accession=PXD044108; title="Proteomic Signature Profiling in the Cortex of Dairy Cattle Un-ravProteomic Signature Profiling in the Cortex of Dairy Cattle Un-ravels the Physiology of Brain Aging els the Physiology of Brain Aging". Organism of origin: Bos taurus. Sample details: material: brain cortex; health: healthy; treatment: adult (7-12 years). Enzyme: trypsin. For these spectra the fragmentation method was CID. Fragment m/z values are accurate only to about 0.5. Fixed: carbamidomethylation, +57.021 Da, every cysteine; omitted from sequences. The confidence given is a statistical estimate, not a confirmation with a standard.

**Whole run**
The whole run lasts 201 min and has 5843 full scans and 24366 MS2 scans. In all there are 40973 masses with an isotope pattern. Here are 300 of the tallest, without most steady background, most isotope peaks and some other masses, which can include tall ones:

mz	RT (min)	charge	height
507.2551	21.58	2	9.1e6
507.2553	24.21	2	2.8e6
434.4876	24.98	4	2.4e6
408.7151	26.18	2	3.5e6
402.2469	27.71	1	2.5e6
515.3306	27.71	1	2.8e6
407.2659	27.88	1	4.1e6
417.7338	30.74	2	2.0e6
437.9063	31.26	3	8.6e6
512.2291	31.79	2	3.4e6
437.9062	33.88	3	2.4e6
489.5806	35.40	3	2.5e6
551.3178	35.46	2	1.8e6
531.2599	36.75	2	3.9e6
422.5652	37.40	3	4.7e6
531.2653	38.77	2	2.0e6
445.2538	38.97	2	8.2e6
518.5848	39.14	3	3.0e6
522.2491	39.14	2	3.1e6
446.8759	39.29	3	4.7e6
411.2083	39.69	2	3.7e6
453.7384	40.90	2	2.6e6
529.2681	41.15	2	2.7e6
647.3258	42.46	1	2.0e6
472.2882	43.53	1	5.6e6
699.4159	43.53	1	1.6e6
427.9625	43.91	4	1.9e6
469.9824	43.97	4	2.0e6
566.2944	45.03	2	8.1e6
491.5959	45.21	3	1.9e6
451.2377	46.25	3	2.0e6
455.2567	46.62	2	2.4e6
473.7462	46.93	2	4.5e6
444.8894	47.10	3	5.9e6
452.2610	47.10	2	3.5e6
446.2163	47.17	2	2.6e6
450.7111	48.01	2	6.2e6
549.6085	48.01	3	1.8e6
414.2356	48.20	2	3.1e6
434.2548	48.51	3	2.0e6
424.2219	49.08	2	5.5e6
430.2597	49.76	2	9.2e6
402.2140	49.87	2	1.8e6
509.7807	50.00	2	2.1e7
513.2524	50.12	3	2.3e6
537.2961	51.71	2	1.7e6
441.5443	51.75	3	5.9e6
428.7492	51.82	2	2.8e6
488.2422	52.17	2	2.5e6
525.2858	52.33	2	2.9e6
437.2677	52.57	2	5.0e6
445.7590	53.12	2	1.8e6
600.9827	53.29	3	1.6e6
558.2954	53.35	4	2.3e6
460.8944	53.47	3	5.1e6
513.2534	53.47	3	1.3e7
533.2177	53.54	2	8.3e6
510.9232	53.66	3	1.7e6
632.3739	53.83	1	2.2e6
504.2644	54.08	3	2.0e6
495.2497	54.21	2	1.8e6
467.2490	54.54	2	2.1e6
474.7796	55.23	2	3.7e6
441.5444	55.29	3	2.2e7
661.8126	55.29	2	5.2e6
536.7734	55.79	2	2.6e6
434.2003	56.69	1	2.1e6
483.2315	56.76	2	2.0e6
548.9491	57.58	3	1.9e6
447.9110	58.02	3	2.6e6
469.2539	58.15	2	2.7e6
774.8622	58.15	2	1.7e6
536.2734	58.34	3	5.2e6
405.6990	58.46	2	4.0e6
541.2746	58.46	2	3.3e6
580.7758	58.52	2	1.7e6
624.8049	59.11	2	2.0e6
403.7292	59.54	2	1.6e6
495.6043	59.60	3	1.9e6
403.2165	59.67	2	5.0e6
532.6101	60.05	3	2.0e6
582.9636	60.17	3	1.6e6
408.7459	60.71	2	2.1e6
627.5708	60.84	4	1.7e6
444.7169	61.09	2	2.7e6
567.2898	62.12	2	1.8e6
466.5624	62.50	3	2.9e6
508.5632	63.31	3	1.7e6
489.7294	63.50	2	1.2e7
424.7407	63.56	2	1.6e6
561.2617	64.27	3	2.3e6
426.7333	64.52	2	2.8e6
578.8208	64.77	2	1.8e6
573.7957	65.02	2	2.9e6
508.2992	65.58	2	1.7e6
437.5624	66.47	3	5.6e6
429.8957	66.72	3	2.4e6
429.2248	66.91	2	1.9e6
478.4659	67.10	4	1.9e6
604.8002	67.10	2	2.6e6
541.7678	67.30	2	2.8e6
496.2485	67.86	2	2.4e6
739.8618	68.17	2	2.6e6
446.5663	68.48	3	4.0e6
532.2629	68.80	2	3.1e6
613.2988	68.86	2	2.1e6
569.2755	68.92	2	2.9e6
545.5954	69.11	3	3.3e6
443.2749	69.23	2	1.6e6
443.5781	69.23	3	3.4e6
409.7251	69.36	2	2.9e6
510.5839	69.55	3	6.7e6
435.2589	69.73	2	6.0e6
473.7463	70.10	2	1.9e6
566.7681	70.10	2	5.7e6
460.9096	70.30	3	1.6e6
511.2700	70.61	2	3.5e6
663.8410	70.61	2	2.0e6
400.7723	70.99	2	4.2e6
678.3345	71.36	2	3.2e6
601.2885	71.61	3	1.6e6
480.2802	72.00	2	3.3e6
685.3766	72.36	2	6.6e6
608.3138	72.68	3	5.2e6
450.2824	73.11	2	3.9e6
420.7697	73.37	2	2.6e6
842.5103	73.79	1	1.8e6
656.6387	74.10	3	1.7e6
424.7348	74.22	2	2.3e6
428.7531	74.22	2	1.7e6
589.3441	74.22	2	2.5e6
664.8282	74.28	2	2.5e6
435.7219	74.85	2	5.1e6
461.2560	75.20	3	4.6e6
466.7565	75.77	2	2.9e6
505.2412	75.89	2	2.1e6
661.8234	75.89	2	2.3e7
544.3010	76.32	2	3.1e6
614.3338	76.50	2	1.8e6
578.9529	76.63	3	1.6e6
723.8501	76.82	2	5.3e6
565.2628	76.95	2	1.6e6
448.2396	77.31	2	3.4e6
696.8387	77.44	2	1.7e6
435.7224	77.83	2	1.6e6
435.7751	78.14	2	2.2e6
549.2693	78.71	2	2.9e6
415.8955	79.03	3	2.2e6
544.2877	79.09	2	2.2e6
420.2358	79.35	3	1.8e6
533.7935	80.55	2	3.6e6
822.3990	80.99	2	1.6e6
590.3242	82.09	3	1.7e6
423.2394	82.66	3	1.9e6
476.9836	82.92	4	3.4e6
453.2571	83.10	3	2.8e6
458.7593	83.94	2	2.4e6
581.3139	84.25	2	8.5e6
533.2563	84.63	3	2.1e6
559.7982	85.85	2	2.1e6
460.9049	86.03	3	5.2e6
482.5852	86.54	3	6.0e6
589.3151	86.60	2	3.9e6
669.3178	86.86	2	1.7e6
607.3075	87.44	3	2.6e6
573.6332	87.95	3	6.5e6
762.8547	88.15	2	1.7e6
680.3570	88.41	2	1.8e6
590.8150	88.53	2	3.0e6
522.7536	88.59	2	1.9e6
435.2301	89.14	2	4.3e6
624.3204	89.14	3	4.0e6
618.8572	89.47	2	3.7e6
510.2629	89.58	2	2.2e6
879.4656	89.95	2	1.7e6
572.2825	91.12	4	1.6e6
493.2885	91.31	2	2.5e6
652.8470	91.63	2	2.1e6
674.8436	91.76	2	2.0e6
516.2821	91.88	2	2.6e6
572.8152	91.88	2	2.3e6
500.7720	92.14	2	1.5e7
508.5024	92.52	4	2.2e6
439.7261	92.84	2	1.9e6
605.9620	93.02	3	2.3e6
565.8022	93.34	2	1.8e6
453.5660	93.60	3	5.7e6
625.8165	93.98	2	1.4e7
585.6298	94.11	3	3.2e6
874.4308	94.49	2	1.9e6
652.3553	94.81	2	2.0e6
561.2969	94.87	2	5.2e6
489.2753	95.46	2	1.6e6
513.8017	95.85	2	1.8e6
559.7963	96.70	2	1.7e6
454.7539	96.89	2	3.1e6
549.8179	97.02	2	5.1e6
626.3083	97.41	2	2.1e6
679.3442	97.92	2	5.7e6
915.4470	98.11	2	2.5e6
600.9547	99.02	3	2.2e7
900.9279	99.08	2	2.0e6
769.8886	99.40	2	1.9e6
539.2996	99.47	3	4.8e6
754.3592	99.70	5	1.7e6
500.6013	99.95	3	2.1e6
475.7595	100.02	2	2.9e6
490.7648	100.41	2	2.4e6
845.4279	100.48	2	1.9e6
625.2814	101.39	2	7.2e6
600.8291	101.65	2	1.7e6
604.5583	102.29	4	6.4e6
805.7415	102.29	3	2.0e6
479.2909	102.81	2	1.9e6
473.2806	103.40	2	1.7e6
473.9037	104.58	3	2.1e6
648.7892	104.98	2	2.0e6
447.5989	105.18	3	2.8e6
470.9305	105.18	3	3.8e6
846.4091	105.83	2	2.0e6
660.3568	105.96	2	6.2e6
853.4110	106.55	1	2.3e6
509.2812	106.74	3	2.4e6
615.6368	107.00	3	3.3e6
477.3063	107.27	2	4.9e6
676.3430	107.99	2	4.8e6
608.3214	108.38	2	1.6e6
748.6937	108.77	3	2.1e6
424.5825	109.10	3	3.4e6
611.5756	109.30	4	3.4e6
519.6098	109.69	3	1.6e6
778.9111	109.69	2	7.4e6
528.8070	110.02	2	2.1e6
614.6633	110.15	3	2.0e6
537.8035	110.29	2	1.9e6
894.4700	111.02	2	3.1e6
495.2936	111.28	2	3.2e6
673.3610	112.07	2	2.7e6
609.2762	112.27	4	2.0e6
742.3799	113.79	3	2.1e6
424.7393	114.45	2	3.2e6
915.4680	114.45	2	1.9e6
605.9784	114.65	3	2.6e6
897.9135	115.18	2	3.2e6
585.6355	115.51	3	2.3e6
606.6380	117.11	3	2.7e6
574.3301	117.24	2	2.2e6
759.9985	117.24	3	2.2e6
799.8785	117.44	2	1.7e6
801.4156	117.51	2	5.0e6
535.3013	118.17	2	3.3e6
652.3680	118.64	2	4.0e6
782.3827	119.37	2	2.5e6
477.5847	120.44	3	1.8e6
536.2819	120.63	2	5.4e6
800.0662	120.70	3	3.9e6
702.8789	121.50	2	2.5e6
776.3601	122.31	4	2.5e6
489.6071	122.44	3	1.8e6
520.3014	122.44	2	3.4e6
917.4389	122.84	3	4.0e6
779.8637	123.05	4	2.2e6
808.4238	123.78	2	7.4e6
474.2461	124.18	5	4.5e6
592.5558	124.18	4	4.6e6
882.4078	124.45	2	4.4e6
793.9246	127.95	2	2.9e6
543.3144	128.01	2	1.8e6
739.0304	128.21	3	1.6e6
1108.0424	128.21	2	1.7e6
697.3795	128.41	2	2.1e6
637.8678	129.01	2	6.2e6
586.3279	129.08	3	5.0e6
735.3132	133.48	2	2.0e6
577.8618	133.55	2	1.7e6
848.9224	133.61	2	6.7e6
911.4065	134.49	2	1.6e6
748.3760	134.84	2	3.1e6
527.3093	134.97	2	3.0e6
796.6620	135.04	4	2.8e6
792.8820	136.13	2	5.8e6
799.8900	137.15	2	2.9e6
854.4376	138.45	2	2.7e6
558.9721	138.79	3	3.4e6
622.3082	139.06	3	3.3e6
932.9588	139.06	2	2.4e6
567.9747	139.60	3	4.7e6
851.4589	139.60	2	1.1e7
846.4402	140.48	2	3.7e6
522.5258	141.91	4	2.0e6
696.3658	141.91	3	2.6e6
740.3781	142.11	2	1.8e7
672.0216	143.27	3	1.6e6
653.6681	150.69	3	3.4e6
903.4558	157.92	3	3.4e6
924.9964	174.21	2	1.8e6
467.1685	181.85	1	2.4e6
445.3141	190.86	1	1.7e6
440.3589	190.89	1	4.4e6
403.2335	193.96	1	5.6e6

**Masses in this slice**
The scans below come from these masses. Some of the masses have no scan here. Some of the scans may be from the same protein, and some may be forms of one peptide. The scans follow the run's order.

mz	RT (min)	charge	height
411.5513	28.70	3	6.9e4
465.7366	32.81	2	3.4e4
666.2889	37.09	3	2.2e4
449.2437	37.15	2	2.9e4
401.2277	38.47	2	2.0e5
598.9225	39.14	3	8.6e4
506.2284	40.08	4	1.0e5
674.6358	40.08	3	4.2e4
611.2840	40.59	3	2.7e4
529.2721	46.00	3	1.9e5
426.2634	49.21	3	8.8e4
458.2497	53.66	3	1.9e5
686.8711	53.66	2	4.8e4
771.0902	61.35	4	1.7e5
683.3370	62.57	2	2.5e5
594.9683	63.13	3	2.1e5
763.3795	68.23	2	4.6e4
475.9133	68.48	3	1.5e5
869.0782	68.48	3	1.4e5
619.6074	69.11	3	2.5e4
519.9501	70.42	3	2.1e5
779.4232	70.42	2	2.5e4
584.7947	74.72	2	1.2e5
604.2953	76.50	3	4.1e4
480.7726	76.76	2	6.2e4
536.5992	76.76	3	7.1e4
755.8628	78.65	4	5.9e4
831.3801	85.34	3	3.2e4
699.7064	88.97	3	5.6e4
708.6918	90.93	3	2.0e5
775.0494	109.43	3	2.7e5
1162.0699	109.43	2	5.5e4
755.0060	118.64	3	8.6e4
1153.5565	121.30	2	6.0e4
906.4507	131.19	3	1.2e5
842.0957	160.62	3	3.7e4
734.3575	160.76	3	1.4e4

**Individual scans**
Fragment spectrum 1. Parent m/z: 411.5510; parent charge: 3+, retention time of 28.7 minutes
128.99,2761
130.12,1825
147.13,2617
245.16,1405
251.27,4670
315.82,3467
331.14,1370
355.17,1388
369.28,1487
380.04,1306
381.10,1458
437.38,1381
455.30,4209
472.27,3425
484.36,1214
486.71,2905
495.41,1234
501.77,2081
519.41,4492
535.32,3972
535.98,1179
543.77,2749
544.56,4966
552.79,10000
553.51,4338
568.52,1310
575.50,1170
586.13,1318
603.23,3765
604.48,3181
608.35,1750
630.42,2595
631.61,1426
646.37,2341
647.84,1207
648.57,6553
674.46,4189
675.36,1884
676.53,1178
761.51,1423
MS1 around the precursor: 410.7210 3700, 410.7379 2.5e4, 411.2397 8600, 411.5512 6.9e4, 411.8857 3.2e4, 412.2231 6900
Peak assignments: y1 at 147.13, y4 at 519.41, y5 at 648.57, y6 at 761.51, y8++ at 495.41, y9++ at 552.79, y9+++ at 369.28, b4 at 472.27, y2-NH3 at 245.16, b3-H2O at 355.17, b4-NH3 at 455.30, b9++ or y9-H2O++ at 543.77
Ranked matches: {"KDEVLEEKDK": "99%"}
From: Microtubule associated protein 1A (MAP1A, A0A3Q1M9Z4)

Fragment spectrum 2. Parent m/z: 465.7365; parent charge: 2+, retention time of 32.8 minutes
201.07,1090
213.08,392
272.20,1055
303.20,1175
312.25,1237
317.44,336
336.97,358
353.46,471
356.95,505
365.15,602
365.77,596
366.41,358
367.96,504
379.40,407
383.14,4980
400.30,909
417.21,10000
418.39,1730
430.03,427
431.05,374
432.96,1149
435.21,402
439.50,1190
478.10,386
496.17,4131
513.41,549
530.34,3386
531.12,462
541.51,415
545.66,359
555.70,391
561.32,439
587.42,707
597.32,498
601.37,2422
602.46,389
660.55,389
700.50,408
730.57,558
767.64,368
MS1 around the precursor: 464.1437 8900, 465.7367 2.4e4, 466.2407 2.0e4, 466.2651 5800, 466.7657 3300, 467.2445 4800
Peak assignments: y2 at 303.20, y3 at 417.21, y4 at 530.34, y5 at 601.37, y6++ at 365.77, b2 at 201.07, y3-NH3 at 400.30, b3-H2O at 312.25, b4-H2O at 383.14, b5-H2O at 496.17, y3 isotope at 418.39, y5 isotope at 602.46
Ranked matches: {"EAEALNQR": "99%"}
From: Myosin heavy chain 14 (MYH14, A0AAA9S4Q7)

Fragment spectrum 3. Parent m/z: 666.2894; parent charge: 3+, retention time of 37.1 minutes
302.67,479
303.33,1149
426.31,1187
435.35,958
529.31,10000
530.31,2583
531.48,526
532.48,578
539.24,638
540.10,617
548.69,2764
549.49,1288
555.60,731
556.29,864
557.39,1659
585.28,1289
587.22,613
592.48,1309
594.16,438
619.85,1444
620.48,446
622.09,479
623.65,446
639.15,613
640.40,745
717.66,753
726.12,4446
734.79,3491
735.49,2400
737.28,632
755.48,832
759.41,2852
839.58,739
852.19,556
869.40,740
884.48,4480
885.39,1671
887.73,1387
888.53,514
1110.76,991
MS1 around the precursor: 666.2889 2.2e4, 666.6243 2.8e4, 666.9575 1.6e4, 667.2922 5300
Peak assignments: y2 at 303.33, y4 at 529.31, y6 at 759.41, y7 at 887.73, y9++ at 557.39, y10++ at 622.09, b6 at 539.24, b8 at 755.48, b9 at 884.48, b11 at 1110.76, b12++ at 619.85, b14++ at 734.79, y5-H2O at 640.40, y9-H2O++ at 548.69, b8-H2O at 737.28, b14-H2O++ at 726.12, y4 isotope at 530.31, b9 isotope at 885.39, y7 isotope at 888.53
Ranked matches: {"AGDSHASEEPEQTEPEQR": "90%"}
From: Microtubule associated protein 1A (MAP1A, A0A3Q1M9Z4)

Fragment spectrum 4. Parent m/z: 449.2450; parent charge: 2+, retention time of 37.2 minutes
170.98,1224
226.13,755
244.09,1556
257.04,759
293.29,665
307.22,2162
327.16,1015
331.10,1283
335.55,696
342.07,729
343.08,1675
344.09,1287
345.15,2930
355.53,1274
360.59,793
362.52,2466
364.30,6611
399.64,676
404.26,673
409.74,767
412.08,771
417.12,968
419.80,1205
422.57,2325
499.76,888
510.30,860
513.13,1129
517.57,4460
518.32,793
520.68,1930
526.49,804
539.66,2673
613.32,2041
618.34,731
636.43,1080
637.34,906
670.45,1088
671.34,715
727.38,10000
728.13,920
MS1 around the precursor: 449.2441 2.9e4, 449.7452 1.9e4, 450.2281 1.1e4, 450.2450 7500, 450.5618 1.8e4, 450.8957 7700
Peak assignments: y2 at 244.09, y3 at 331.10, y6 at 613.32, y6++ at 307.22, y7 at 670.45, y7++ at 335.55, y8 at 727.38, y8++ at 364.30, b2 at 170.98, b6 at 510.30, y2-H2O at 226.13, a4 at 257.04
Ranked matches: {"GLGGPQGSPK": "99%"}
From: IQ motif and Sec7 domain ArfGEF 1 (IQSEC1, A0AAA9TXB2)

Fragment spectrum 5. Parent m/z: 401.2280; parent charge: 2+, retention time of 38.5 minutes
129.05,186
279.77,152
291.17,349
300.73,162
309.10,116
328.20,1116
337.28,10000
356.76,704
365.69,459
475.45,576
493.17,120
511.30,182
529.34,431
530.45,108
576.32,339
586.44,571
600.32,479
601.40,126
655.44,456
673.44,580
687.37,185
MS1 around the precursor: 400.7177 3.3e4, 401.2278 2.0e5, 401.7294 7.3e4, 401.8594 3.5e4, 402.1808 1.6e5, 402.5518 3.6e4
Peak assignments: y3 at 291.17, y5 at 475.45, y6 at 576.32, y7 at 673.44, y7++ at 337.28, y8++ at 365.69, b6 at 511.30, y7-H2O++ at 328.20, y8-H2O++ at 356.76
Ranked matches: {"AGPTALGSK": "99%"}
From: Microtubule associated protein 1A (MAP1A, A0A3Q1M9Z4)

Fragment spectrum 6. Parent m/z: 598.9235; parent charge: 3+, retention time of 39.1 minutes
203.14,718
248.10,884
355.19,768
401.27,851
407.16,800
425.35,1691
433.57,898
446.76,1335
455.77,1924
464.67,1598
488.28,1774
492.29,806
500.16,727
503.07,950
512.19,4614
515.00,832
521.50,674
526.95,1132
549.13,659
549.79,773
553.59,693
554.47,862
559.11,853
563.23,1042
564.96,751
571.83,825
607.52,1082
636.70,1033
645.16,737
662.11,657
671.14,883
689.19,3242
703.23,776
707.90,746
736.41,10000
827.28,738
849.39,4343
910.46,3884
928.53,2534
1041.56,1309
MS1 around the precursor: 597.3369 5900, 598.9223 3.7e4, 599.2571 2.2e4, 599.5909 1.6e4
Peak assignments: y2 at 248.10, y4 at 492.29, y6 at 736.41, y7 at 849.39, y7++ at 425.35, y12++ at 689.19, b4-H2O at 401.27, b5-H2O at 488.28, b8-H2O at 827.28, b9-H2O at 928.53, b10-H2O at 1041.56, b13-H2O++ at 707.90, y5 or b6 at 607.52
Ranked matches: {"ESSDSTHTTIEDEDTK": "90%"}
From: Calcium/calmodulin-dependent protein kinase type II subunit beta (CAMK2B, Q3MHJ9)

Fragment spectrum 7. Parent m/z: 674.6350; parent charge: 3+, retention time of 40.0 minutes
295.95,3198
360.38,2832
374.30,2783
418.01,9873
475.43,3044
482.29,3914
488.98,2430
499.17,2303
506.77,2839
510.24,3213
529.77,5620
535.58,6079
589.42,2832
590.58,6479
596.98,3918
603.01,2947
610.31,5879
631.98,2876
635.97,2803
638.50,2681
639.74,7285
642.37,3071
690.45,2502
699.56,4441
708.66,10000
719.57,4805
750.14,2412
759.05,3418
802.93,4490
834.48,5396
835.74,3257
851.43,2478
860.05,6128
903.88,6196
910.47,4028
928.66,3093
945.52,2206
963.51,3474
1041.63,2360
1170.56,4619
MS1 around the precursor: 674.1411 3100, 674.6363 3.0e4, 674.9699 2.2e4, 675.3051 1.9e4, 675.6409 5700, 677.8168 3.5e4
Compared with scan 6, this peptide measures about 227.13 Da heavier. Shifted by that mass: scan 6's y2 to 475.43 (y4 here), y4 to 719.57 (y6 here), y6 to 963.51 (y8 here).
Peak assignments: y3 at 374.30, y4 at 475.43, y5 at 590.58, y5++ at 295.95, y6 at 719.57, y6++ at 360.38, y7 at 834.48, y7++ at 418.01, y8 at 963.51, y8++ at 482.29, y10++ at 589.42, y11++ at 639.74, y12++ at 708.66, y13++ at 759.05, y14+++ at 535.58, y15++ at 860.05, y16++ at 903.88, y16+++ at 603.01, y17+++ at 631.98, y8-H2O at 945.52, y13-H2O++ at 750.14, b10-H2O at 1041.63
Ranked matches: {"ESSDSTHTTIEDEDTKAR": "99%"}
From: Calcium/calmodulin-dependent protein kinase type II subunit beta (CAMK2B, Q3MHJ9)

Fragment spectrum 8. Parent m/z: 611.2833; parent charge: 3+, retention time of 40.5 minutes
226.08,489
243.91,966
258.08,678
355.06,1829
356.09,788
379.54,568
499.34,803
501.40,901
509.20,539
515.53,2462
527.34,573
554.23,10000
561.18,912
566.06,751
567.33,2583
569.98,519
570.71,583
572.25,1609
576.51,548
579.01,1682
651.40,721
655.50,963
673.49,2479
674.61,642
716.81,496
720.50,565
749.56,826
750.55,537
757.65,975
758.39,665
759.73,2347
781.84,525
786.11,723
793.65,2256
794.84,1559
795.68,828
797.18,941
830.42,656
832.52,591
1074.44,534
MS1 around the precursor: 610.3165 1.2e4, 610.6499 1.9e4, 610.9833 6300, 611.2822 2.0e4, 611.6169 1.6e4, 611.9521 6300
Peak assignments: y4 at 515.53, y6 at 757.65, y6++ at 379.54, y8++ at 501.40, y11++ at 651.40, y13++ at 759.73, y14-H2O++ at 786.11
Ranked matches: {"DQASEGKDEDLEPKDR": "90%"}
From: Microtubule associated protein 1A (MAP1A, A0A3Q1M9Z4)

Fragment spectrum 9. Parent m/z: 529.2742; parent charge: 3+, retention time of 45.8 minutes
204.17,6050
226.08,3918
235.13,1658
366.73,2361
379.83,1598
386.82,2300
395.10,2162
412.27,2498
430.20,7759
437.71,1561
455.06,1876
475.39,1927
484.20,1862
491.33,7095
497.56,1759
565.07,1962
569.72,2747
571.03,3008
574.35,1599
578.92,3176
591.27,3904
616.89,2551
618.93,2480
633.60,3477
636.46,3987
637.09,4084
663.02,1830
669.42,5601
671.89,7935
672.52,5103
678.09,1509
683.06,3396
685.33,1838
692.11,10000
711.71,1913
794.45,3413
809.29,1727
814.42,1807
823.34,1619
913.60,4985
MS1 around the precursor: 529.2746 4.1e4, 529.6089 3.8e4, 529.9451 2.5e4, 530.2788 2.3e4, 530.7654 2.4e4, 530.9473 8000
Peak assignments: y2 at 204.17, y4 at 430.20, y7++ at 386.82, y11++ at 636.46, y12++ at 671.89, y13+++ at 491.33, b6 at 685.33, b7 at 814.42, b10++ at 578.92, b12++ at 692.11, y4-H2O at 412.27, y12-H2O++ at 663.02, b2-H2O at 226.08, b10-H2O++ at 569.72, b12-H2O++ at 683.06
Ranked matches: {"DKALEQEDKVPEGK": "90%"}
From: Microtubule associated protein 1A (MAP1A, A0A3Q1M9Z4)

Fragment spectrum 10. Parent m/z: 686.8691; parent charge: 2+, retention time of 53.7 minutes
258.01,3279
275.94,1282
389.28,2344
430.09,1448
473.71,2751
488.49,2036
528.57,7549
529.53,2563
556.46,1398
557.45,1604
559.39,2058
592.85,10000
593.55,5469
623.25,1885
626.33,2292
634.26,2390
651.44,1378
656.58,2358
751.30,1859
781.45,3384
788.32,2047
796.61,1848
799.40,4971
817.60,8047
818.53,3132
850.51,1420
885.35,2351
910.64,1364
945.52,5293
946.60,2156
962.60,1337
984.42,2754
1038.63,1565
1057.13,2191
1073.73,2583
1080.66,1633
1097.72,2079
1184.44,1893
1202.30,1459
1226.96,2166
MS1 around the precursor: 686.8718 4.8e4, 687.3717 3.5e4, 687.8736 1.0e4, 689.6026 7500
Peak assignments: y3 at 389.28, y4 at 488.49, y5 at 559.39, y7 at 817.60, y8 at 945.52, y8++ at 473.71, y9 at 1073.73, y11++ at 651.44, b5 at 556.46, b8 at 885.35, b9 at 984.42, b10 at 1097.72, b11 at 1226.96, b7-H2O at 796.61, b10-NH3 at 1080.66, y9-H2O++ or a5 at 528.57, y7 isotope at 818.53, y8 isotope at 946.60
Ranked matches: {"AVEQKEEAVLEK": "99%"}
From: Microtubule associated protein 1A (MAP1A, A0A3Q1M9Z4)

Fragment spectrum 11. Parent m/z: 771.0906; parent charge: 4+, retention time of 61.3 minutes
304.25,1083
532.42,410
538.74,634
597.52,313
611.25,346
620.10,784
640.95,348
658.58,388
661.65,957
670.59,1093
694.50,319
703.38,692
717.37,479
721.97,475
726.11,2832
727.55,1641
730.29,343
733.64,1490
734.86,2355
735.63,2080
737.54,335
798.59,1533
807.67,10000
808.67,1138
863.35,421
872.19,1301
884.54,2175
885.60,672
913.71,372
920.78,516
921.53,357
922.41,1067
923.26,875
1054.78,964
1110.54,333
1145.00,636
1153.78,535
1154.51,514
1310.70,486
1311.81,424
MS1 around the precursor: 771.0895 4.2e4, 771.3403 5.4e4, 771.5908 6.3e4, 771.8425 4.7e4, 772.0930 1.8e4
Compared with scan 3, the neutral mass is about 1084.49 Da heavier. Shared peaks include scan 3's b9, b11, b12++ and b14++.
Peak assignments: y2 at 304.25, y11++ at 694.50, y13++ at 807.67, y13+++ at 538.74, y14++ at 872.19, y15++ at 922.41, y18+++ at 733.64, b9 at 884.54, b11 at 1110.54, b12++ at 620.10, b13++ at 670.59, b14++ at 734.86, b19++ at 1054.78, b21++ at 1153.78, y13-H2O++ at 798.59, y15-H2O++ at 913.71, b14-H2O++ at 726.11, y18-H2O+++ or a8 at 727.55, b9 isotope at 885.60
Ranked matches: {"AGDSHASEEPEQTEPEQREPTPYPDER": "90%"}
From: Microtubule associated protein 1A (MAP1A, A0A3Q1M9Z4)

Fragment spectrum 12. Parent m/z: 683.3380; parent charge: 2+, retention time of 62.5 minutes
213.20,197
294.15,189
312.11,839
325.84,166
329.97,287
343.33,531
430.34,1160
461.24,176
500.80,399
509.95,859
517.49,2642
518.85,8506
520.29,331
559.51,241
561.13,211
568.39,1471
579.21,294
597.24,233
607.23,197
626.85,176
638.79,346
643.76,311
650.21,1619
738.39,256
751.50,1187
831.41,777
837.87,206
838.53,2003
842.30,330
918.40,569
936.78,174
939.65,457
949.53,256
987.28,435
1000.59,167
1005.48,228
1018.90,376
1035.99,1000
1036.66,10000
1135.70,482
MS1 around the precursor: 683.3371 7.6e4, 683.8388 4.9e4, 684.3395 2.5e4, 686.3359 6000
Peak assignments: y3 at 343.33, y4 at 430.34, y5 at 517.49, y7 at 751.50, y8 at 838.53, y9 at 939.65, y10 at 1036.66, y10++ at 518.85, y11 at 1135.70, y11++ at 568.39, y10-H2O++ at 509.95, y11-H2O++ at 559.51, b2-H2O at 213.20, b8-H2O at 831.41, b9-H2O at 918.40, b10-H2O at 1005.48
Ranked matches: {"ETVPTSAYSSPAR": "99%"}
From: Heat shock 70 kDa protein 12A (HSPA12A, A0A3Q1M166)

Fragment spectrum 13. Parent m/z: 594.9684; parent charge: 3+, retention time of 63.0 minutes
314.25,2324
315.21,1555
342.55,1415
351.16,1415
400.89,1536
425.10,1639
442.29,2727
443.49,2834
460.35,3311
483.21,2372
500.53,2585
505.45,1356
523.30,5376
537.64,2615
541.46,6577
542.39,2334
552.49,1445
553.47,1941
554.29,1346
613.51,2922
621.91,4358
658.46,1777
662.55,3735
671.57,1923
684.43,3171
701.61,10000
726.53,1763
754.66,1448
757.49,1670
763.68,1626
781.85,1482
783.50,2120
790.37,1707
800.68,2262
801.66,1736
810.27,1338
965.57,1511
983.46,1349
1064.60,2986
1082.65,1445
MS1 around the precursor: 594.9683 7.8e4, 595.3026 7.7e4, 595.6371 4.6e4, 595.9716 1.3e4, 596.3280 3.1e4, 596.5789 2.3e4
Peak assignments: y4 at 460.35, y6 at 701.61, y7 at 800.68, y7++ at 400.89, y11++ at 621.91, y14++ at 763.68, b5 at 541.46, b9 at 983.46, b10 at 1082.65, b12++ at 662.55, y3-H2O at 314.25, y6-NH3 at 684.43, y7-NH3 at 783.50, y14-H2O++ at 754.66, b9-H2O at 965.57, b15-H2O++ at 810.27, b5 isotope at 542.39
Ranked matches: {"EKGPEPTDEVLQQQGK": "99%"}
From: Microtubule associated protein 1A (MAP1A, A0A3Q1M9Z4)

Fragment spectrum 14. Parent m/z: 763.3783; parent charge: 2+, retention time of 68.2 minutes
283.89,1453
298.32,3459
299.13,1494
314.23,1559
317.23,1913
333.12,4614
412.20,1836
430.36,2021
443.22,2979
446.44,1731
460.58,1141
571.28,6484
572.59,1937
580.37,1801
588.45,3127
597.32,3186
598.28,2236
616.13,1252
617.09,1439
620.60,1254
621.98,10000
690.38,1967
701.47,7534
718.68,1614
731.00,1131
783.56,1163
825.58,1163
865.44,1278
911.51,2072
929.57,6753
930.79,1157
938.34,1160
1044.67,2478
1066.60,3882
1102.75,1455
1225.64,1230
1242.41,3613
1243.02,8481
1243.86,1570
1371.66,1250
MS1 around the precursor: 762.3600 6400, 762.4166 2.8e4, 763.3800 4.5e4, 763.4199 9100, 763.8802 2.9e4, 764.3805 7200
Compared with scan 13, the neutral mass is about 257.14 Da lighter. Recurring here: scan 13's y6 and y11++. Shifted by that mass: that scan's b10 to 825.58 (b8 here).
Peak assignments: y5 at 588.45, y6 at 701.47, y8 at 929.57, y9 at 1044.67, y11++ at 621.98, y12 at 1371.66, b6 at 597.32, b8 at 825.58, b10 at 1066.60, y3-H2O at 314.23, y4-NH3 at 443.22, y7-NH3 at 783.56, y8-H2O at 911.51, y11-NH3 at 1225.64
Ranked matches: {"GPEPTDEVLQQQGK": "99%"}
From: Microtubule associated protein 1A (MAP1A, A0A3Q1M9Z4)

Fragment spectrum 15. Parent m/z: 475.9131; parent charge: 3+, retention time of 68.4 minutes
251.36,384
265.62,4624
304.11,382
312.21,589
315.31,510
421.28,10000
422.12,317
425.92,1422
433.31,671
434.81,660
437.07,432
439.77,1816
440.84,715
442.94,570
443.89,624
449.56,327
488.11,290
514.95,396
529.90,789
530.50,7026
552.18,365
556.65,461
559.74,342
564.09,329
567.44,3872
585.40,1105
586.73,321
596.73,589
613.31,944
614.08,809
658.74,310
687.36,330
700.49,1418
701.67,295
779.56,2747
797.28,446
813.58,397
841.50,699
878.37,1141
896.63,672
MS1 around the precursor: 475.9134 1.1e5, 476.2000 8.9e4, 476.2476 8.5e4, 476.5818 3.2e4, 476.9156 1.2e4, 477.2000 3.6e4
Peak assignments: y2 at 304.11, y3 at 433.31, y4 at 530.50, y4++ at 265.62, y7 at 841.50, y7++ at 421.28, b5 at 585.40, b8 at 896.63, b5-H2O at 567.44, b7-H2O at 779.56, b8-H2O++ at 439.77
Ranked matches: {"EKEVVPDVPEER": "90%"}
From: Microtubule associated protein 1A (MAP1A, A0A3Q1M9Z4)

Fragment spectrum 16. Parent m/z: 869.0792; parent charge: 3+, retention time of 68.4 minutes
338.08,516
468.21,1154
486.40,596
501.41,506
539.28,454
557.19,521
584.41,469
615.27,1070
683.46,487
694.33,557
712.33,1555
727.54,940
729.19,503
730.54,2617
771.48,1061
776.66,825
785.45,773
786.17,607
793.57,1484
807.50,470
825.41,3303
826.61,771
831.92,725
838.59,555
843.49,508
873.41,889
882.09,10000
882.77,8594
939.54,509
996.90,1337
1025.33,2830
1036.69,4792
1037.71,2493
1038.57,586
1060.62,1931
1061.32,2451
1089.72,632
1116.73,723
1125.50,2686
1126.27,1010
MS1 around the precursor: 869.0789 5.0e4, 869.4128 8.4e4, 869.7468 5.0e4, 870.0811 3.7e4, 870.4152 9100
Peak assignments: y8 at 838.59, y10 at 1036.69, y13++ at 683.46, y17++ at 882.09, y20++ at 996.90, y21++ at 1025.33, y22++ at 1060.62, y23++ at 1125.50, b4 at 486.40, b5 at 557.19, b9 at 843.49, b16++ at 785.45, b4-H2O at 468.21, b5-H2O at 539.28, y17-NH3++ or y17-H2O++ at 873.41, y10 isotope at 1037.71
Ranked matches: {"(+42.01)-ADKEAGGGDPGSRETVPTSAYSSPAR": "90%"}
From: Heat shock 70 kDa protein 12A (HSPA12A, A0A3Q1M166)

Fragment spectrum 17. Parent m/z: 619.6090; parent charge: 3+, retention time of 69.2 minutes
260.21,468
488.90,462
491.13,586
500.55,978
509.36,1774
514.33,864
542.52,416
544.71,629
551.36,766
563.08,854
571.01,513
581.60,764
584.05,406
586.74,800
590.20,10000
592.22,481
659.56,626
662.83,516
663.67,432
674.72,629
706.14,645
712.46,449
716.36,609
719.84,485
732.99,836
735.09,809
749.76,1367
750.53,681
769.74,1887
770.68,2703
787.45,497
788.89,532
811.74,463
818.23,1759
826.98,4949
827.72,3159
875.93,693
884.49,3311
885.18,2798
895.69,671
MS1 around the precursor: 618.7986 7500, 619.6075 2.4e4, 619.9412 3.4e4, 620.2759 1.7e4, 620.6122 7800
Peak assignments: y15++ at 749.76, b9++ at 509.36, b10++ at 544.71, b12++ at 662.83, b14++ at 735.09, b15++ at 770.68, b15+++ at 514.33, b16++ at 826.98, b17++ at 884.49, b17+++ at 590.20, b6-H2O at 592.22, y15+++ or b9-H2O++ at 500.55, b16-H2O++ or b16-NH3++ at 818.23
Ranked matches: {"DDKHGGYEDAVHSGALDA": "99%"}
From: T-complex protein 1 subunit alpha (TCP1, Q32L40)

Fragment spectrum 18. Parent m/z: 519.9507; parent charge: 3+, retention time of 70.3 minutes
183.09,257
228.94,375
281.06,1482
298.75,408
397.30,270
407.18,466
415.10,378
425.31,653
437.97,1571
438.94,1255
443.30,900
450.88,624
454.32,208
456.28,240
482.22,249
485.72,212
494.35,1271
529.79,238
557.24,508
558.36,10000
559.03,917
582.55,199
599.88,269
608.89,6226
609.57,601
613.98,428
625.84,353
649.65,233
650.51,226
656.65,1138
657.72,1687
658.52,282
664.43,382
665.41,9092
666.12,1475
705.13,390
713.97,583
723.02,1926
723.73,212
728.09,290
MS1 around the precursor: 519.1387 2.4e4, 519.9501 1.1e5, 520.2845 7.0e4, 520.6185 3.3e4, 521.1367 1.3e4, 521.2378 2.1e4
Peak assignments: y7++ at 407.18, y8++ at 450.88, y9++ at 494.35, y10++ at 529.79, y11++ at 558.36, y12++ at 608.89, y13++ at 665.41, y14++ at 723.02, b4 at 443.30, y13-H2O++ at 656.65, b4-H2O at 425.31
Ranked matches: {"LDLTGASSTNVPARR": "99%"}
From: Heat shock 70 kDa protein 12A (HSPA12A, A0A3Q1M166)

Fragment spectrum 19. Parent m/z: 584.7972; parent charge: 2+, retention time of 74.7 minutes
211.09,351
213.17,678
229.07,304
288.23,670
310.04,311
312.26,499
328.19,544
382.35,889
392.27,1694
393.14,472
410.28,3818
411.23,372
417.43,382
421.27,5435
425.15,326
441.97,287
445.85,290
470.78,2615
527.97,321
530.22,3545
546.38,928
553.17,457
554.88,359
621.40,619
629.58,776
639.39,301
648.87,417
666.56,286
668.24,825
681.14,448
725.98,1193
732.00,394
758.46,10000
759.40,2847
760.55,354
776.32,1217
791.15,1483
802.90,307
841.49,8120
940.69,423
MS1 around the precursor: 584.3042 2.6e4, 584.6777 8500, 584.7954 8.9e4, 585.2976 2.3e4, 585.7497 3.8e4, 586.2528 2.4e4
Compared with scan 15, the neutral mass is about 257.14 Da lighter. Recurring here: scan 15's y4, y7 and y7++. Shifted by that mass: that scan's b5 to 328.19 (b3 here), b8 to 639.39 (b6 here).
Peak assignments: y4 at 530.22, y5 at 629.58, y7 at 841.49, y7++ at 421.27, y8 at 940.69, y8++ at 470.78, b2 at 229.07, b3 at 328.19, b4 at 425.15, b6 at 639.39, b2-H2O at 211.09, b6-H2O at 621.40
Ranked matches: {"EVVPDVPEER": "99%"}
From: Microtubule associated protein 1A (MAP1A, A0A3Q1M9Z4)

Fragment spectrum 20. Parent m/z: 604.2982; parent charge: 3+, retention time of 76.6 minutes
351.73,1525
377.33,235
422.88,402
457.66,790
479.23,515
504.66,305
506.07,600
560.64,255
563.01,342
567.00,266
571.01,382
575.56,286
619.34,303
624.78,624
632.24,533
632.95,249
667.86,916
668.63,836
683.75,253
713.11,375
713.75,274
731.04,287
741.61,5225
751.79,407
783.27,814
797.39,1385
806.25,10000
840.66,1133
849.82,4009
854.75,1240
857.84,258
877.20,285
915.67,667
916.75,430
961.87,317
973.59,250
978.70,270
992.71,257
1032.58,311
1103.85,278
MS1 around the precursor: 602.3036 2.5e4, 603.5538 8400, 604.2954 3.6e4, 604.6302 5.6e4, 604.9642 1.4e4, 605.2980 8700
Peak assignments: y9 at 1032.58, y12++ at 667.86, y13++ at 741.61, y14++ at 806.25, y15++ at 849.82, b14++ at 783.27, y15-H2O++ at 840.66
Ranked matches: {"LSEFSSQAAEEEEKVK": "99%"}
From: Myosin heavy chain 14 (MYH14, A0AAA9S4Q7)

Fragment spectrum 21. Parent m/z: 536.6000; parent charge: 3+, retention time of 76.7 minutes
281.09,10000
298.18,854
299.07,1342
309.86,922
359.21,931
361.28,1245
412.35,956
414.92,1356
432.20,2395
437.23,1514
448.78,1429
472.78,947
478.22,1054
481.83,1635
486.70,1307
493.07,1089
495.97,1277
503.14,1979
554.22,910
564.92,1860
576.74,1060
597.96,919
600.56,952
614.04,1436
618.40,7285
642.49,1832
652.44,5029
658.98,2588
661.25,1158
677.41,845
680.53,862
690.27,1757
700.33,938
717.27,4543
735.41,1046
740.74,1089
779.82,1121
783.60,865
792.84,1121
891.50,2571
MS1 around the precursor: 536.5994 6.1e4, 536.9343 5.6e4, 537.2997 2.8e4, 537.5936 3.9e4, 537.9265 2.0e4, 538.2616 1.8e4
Peak assignments: y2 at 361.28, y4 at 618.40, y4++ at 309.86, y5++ at 359.21, y10++ at 658.98, b5 at 677.41, b7 at 891.50, b8++ at 495.97, b7-H2O++ at 437.23, b11++ or y5 at 717.27
Ranked matches: {"YQKEQDVVQEWR": "99%"}
From: Microtubule associated protein 1A (MAP1A, A0A3Q1M9Z4)

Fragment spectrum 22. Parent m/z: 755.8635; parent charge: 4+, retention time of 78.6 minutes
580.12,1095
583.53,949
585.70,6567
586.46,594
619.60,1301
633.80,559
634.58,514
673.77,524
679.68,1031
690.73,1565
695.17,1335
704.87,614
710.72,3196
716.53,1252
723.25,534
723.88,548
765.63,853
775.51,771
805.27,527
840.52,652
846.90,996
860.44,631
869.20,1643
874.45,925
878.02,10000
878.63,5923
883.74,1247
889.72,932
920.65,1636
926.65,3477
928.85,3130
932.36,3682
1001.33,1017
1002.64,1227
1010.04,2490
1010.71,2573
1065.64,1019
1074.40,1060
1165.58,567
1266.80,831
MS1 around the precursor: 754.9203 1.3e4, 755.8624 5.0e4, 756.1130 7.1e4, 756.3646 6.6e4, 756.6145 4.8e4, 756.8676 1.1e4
Peak assignments: y14++ at 765.63, y16++ at 878.02, y16+++ at 585.70, y17++ at 928.85, y17+++ at 619.60, y18++ at 1010.04, y18+++ at 673.77, y19+++ at 716.53, y23+++ at 889.72, y24+++ at 932.36, b6 at 775.51, b7 at 874.45, b8 at 1002.64, b9 at 1165.58, b9++ at 583.53, b10 at 1266.80, b10++ at 633.80, y19++ or b19-H2O++ at 1074.40
Ranked matches: {"ILQEYQVQYTPQGDSDN(+0.98)GKENQTVHK": "65%", "ILQEYQVQYTPQGDSDNGKEN(+0.98)QTVHK": "15%", "ILQEYQVQYTPQGDSDNGKENQ(+0.98)TVHK": "5%"}
Same sequence; the site is what is uncertain.
From: glutaminase (GLS, A0A3Q1NBH6)

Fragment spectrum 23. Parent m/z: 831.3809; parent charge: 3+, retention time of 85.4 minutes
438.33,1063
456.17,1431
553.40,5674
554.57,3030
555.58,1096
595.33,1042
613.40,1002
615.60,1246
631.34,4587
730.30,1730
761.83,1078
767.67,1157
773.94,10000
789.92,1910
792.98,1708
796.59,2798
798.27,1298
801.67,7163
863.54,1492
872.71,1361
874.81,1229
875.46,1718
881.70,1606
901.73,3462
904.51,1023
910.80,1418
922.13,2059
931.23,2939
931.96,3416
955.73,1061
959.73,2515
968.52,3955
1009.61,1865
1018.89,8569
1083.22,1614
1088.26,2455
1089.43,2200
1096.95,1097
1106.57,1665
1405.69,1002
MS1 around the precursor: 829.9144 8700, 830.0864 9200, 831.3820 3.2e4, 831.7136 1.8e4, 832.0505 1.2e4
Peak assignments: y6 at 631.34, y7 at 730.30, y15++ at 801.67, y16++ at 875.46, y17++ at 910.80, y18++ at 968.52, y19++ at 1018.89, y22+++ at 773.94, b5 at 456.17, b17++ at 881.70, b18++ at 931.23, y15-H2O++ or y23+++ at 792.98
Ranked matches: {"DGPGETDAFSN(+0.98)NEGKELVPSGENK": "45%", "DGPGETDAFSNN(+0.98)EGKELVPSGENK": "45%"}
From: glutaminase (GLS, A0A3Q1NBH6)

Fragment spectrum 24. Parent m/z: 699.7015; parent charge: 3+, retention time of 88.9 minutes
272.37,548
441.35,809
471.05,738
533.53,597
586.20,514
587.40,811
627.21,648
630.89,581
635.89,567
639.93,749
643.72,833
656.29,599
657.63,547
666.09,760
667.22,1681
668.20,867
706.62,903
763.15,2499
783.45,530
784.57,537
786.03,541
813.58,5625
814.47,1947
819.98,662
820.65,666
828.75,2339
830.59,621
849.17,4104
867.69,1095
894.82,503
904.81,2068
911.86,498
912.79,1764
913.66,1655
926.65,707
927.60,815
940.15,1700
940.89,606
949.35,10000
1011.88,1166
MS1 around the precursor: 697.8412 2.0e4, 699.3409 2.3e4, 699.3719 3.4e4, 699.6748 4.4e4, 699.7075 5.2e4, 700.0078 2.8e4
Peak assignments: y5 at 587.40, y13++ at 706.62, y14++ at 763.15, y15++ at 813.58, y16++ at 849.17, y18++ at 949.35, b5 at 471.05, y18-H2O++ at 940.15, b7-H2O at 667.22, b7-H2O isotope at 668.20
Ranked matches: {"AQAEATLPSVQADVKPSEVR selected as M+1": "50%", "AQ(+0.98)AEATLPSVQADVKPSEVR": "20%", "AQAEATLPSVQ(+0.98)ADVKPSEVR": "15%"}
From: AHNAK nucleoprotein 2 (AHNAK2, A0A3Q1MK97)

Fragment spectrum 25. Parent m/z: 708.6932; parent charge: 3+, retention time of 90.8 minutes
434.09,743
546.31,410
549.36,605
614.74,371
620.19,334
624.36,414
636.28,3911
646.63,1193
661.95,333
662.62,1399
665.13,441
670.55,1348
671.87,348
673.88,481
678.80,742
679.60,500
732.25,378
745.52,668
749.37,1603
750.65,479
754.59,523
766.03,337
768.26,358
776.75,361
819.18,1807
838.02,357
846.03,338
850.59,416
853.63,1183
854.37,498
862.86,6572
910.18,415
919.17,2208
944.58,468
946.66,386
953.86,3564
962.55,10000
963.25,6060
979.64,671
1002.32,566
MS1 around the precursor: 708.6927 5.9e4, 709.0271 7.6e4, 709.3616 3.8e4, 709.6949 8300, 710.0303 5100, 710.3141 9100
Peak assignments: y5 at 549.36, y6 at 662.62, y7 at 749.37, y8 at 850.59, y9 at 979.64, y12++ at 646.63, y14++ at 754.59, y15++ at 819.18, y16++ at 862.86, y17++ at 919.17, y18++ at 962.55, b16++ at 846.03, y16-H2O++ at 853.63
Ranked matches: {"SLSLSEESPSKETSLDISSK": "99%"}
From: Microtubule associated protein 1A (MAP1A, A0A3Q1M9Z4)

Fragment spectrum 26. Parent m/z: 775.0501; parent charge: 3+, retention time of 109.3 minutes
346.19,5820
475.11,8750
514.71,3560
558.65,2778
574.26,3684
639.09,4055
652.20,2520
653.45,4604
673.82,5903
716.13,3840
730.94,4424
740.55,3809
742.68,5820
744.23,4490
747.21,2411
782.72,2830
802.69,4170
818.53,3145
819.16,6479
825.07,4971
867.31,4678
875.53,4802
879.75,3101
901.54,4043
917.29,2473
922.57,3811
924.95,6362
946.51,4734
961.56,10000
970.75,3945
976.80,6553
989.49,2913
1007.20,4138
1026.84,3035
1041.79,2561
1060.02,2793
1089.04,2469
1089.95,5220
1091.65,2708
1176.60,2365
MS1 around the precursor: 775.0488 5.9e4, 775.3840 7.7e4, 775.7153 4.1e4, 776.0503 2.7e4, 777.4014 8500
Peak assignments: y3 at 346.19, y4 at 475.11, y5 at 574.26, y7 at 744.23, y20++ at 961.56, b14++ at 639.09, b18++ at 819.16, b20++ at 924.95, b21++ at 989.49, y8 or b19++ at 875.53, b23++ or y23-H2O++ at 1089.04
Ranked matches: {"QTTAPATMSTAASGATMGLVEQAK": "90%"}
From: Calcium/calmodulin-dependent protein kinase type II subunit beta (CAMK2B, Q3MHJ9)

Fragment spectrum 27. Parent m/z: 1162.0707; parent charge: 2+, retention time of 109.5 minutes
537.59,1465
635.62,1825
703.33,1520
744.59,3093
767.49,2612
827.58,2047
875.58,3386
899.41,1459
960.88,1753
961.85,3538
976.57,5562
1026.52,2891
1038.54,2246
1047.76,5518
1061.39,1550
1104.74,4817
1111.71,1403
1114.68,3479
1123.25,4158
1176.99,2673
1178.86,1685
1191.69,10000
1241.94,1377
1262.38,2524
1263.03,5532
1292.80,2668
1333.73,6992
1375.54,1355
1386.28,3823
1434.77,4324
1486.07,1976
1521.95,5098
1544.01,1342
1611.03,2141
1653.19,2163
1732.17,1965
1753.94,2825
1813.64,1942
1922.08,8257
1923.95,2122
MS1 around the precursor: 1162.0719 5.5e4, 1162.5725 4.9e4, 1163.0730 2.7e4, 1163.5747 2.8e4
Peak assignments: y7 at 744.59, y8 at 875.58, y9 at 976.57, y10 at 1047.76, y11 at 1104.74, y12 at 1191.69, y13 at 1263.03, y14 at 1333.73, y15 at 1434.77, y16 at 1521.95, y17 at 1653.19, y18 at 1753.94, y20 at 1922.08, y20++ at 961.85, b11 at 1061.39, b12-H2O at 1114.68
Ranked matches: {"QTTAPATMSTAASGATMGLVEQAK": "99%"}
From: Calcium/calmodulin-dependent protein kinase type II subunit beta (CAMK2B, Q3MHJ9)

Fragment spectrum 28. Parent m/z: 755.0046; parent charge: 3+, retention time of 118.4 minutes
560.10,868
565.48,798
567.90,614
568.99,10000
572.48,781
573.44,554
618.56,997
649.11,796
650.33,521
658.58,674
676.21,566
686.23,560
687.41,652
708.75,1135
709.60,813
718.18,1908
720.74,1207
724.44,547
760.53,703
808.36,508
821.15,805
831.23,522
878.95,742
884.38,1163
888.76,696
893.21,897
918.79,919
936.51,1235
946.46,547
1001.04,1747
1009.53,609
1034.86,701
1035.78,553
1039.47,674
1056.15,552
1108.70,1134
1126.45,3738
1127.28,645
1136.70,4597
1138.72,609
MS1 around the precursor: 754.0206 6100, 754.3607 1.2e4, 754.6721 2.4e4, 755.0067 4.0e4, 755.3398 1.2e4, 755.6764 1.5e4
Peak assignments: -
Ranked matches: unknown

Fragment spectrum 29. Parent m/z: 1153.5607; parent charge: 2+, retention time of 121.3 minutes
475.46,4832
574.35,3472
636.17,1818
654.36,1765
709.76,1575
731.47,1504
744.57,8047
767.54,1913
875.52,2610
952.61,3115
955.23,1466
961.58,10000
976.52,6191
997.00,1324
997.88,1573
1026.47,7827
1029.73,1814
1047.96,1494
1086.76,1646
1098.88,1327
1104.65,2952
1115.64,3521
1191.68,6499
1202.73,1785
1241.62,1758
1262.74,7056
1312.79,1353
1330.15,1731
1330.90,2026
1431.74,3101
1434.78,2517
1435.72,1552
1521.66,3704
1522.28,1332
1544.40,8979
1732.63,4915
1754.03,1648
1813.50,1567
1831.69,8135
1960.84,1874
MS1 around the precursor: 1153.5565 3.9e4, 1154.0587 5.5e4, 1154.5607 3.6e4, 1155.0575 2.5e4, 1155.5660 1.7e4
Compared with scan 27, the neutral mass is about 17.02 Da lighter. Shared peaks include that scan's y9, y11, y12, y13, y15, y16, y18 and y20++.
Peak assignments: y4 at 475.46, y5 at 574.35, y7 at 744.57, y8 at 875.52, y9 at 976.52, y11 at 1104.65, y12 at 1191.68, y13 at 1262.74, y15 at 1434.78, y16 at 1521.66, y18 at 1754.03, y20++ at 961.58, y21++ at 997.00, b7 at 654.36, b12 at 1115.64, b13 at 1202.73, b15 at 1330.90, b16 at 1431.74, b19 at 1732.63, b20 at 1831.69, b21 at 1960.84, y10-H2O at 1029.73, y11-H2O at 1086.76, b7-H2O at 636.17, b8-H2O at 767.54, b11-H2O at 1026.47, b14-H2O at 1241.62, b15-H2O at 1312.79, y22++ or y10 at 1047.96, y15 isotope at 1435.72
Ranked matches: {"(-17.03)-QTTAPATMSTAASGATMGLVEQAK": "99%"}
From: Calcium/calmodulin-dependent protein kinase type II subunit beta (CAMK2B, Q3MHJ9)

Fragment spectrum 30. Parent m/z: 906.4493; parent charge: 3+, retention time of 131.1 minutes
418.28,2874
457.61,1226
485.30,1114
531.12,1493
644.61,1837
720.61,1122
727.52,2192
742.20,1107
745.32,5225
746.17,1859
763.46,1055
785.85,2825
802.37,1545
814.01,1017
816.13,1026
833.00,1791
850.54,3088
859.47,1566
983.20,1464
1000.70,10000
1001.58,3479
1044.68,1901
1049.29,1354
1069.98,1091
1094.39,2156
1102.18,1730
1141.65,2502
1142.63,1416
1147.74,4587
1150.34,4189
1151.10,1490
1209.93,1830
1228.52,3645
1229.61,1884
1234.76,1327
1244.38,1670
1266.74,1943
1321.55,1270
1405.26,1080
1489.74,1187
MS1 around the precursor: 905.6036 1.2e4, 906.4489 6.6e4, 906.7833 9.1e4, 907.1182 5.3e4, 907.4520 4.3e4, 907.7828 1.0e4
Peak assignments: y4 at 418.28, y6 at 644.61, y9++ at 457.61, y11 at 1147.74, y12 at 1234.76, y13 at 1321.55, y15 at 1489.74, y15++ at 745.32, y16++ at 802.37, y24++ at 1209.93, b12 at 1228.52, b16++ at 785.85, b17++ at 859.47, b22++ at 1094.39, b17-H2O++ at 850.54, b23-H2O++ at 1141.65, y10 or y20++ at 1000.70, y23-H2O++ or b23++ at 1150.34, b12 isotope at 1229.61
Ranked matches: {"ADITDDSPDGKLPASSFSPTALLGEGR": "99%"}
From: Microtubule associated protein 1A (MAP1A, A0A3Q1M9Z4)

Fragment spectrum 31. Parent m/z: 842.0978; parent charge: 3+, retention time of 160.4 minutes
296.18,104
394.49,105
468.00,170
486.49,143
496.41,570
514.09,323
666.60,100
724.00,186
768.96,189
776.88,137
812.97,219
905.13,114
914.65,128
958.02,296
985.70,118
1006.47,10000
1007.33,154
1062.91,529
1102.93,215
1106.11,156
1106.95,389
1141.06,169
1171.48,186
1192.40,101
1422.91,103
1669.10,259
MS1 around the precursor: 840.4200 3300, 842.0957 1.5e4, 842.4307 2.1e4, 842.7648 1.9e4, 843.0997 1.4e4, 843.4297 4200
Peak assignments: y18++ at 1006.47, y19++ at 1062.91, b5 at 514.09, b5-H2O at 496.41
Ranked matches: {"SPESLPSPAVEDIVMEWEGKVPK": "60%"}
From: Microtubule associated protein 1A (MAP1A, A0A3Q1M9Z4), if the peptide is right

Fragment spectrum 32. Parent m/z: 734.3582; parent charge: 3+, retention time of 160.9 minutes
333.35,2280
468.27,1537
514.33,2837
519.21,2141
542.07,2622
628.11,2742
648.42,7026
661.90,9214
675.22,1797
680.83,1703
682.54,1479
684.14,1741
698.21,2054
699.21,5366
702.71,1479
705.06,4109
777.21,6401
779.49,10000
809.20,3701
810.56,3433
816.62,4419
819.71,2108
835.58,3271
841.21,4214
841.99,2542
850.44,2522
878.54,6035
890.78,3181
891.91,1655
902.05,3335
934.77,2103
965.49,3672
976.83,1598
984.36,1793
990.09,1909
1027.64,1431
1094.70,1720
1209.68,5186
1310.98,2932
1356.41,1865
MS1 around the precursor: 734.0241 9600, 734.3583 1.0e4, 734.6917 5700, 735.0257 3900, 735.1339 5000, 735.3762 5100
Peak assignments: y3 at 333.35, y5 at 648.42, y6 at 779.49, y7 at 878.54, b5 at 514.33, b10 at 965.49, b11 at 1094.70, b12 at 1209.68, b13++ at 661.90, b15++ at 777.21, b17++ at 934.77, b19++ at 1027.64, b14-H2O++ at 702.71, b18-H2O++ at 990.09
Ranked matches: {"SPESLPSPAVEDIVMEWEGK selected as M+1": "99%"}
From: Microtubule associated protein 1A (MAP1A, A0A3Q1M9Z4)

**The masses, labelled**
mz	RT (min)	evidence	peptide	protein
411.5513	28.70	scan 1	KDEVLEEKDK	MAP1A
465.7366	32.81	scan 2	EAEALNQR	MYH14
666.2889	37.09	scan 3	AGDSHASEEPEQTEPEQR	MAP1A
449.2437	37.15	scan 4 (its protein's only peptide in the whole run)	GLGGPQGSPK	IQSEC1 (rests on one peptide)
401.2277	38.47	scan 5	AGPTALGSK	MAP1A
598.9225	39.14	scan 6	ESSDSTHTTIEDEDTK	CAMK2B
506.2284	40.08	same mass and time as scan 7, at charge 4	ESSDSTHTTIEDEDTKAR	CAMK2B
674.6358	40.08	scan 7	ESSDSTHTTIEDEDTKAR	CAMK2B
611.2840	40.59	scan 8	DQASEGKDEDLEPKDR	MAP1A
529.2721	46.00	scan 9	DKALEQEDKVPEGK	MAP1A
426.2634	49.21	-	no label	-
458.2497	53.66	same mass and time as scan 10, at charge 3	AVEQKEEAVLEK	MAP1A
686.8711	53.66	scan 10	AVEQKEEAVLEK	MAP1A
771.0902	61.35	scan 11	AGDSHASEEPEQTEPEQREPTPYPDER	MAP1A
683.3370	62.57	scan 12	ETVPTSAYSSPAR	HSPA12A
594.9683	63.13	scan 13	EKGPEPTDEVLQQQGK	MAP1A
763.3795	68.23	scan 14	GPEPTDEVLQQQGK	MAP1A
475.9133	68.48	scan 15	EKEVVPDVPEER	MAP1A
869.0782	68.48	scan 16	(+42.01)-ADKEAGGGDPGSRETVPTSAYSSPAR	HSPA12A
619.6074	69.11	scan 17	DDKHGGYEDAVHSGALDA	TCP1
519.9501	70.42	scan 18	LDLTGASSTNVPARR	HSPA12A
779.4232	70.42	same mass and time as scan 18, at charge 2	LDLTGASSTNVPARR	HSPA12A
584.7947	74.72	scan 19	EVVPDVPEER	MAP1A
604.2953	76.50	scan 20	LSEFSSQAAEEEEKVK	MYH14
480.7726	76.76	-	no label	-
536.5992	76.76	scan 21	YQKEQDVVQEWR	MAP1A
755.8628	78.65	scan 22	ILQEYQVQYTPQGDSDN(+0.98)GKENQTVHK (site uncertain)	GLS
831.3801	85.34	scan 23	DGPGETDAFSN(+0.98)NEGKELVPSGENK (uncertain)	GLS
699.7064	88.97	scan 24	AQAEATLPSVQADVKPSEVR selected as M+1 (modification uncertain)	AHNAK2
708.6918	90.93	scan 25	SLSLSEESPSKETSLDISSK	MAP1A
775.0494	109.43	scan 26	QTTAPATMSTAASGATMGLVEQAK	CAMK2B
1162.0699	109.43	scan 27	QTTAPATMSTAASGATMGLVEQAK	CAMK2B
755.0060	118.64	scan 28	no label	-
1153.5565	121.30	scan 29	(-17.03)-QTTAPATMSTAASGATMGLVEQAK	CAMK2B
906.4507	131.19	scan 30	ADITDDSPDGKLPASSFSPTALLGEGR	MAP1A
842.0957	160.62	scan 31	SPESLPSPAVEDIVMEWEGKVPK (uncertain)	MAP1A, if the peptide is right
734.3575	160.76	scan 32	SPESLPSPAVEDIVMEWEGK selected as M+1	MAP1A

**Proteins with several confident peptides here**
- Scans 1, 3, 5, 8, 9, 10, 11, 13, 14, 15, 19, 21, 25, 30 and 32: 15 peptides of Microtubule associated protein 1A (MAP1A, A0A3Q1M9Z4). These scans cover residues 822-833, 1428-1447, 1509-1535, 1558-1577, 1590-1605, 1624-1633, 1744-1759, 1793-1806, 1932-1943, 1963-1974, 2258-2284 and 2995-3003 of its 3122 residues. Scan 31 may belong here too.
- Scans 2 and 20: 2 peptides of Myosin heavy chain 14 (MYH14, A0AAA9S4Q7). These scans cover residues 1120-1135 and 1512-1519 of its 2093 residues.
- Scans 6, 7, 26, 27 and 29: 3 peptides of Calcium/calmodulin-dependent protein kinase type II subunit beta (CAMK2B, Q3MHJ9). These scans cover residues 319-342 and 393-410 of its 542 residues.
- Scans 12, 16 and 18: 3 peptides of Heat shock 70 kDa protein 12A (HSPA12A, A0A3Q1M166). These scans cover residues 2-27 and 627-641 of its 676 residues.
- Scans 22 and 23: 2 peptides of glutaminase (GLS, A0A3Q1NBH6). These scans cover residues 112-135 and 643-668 of its 674 residues.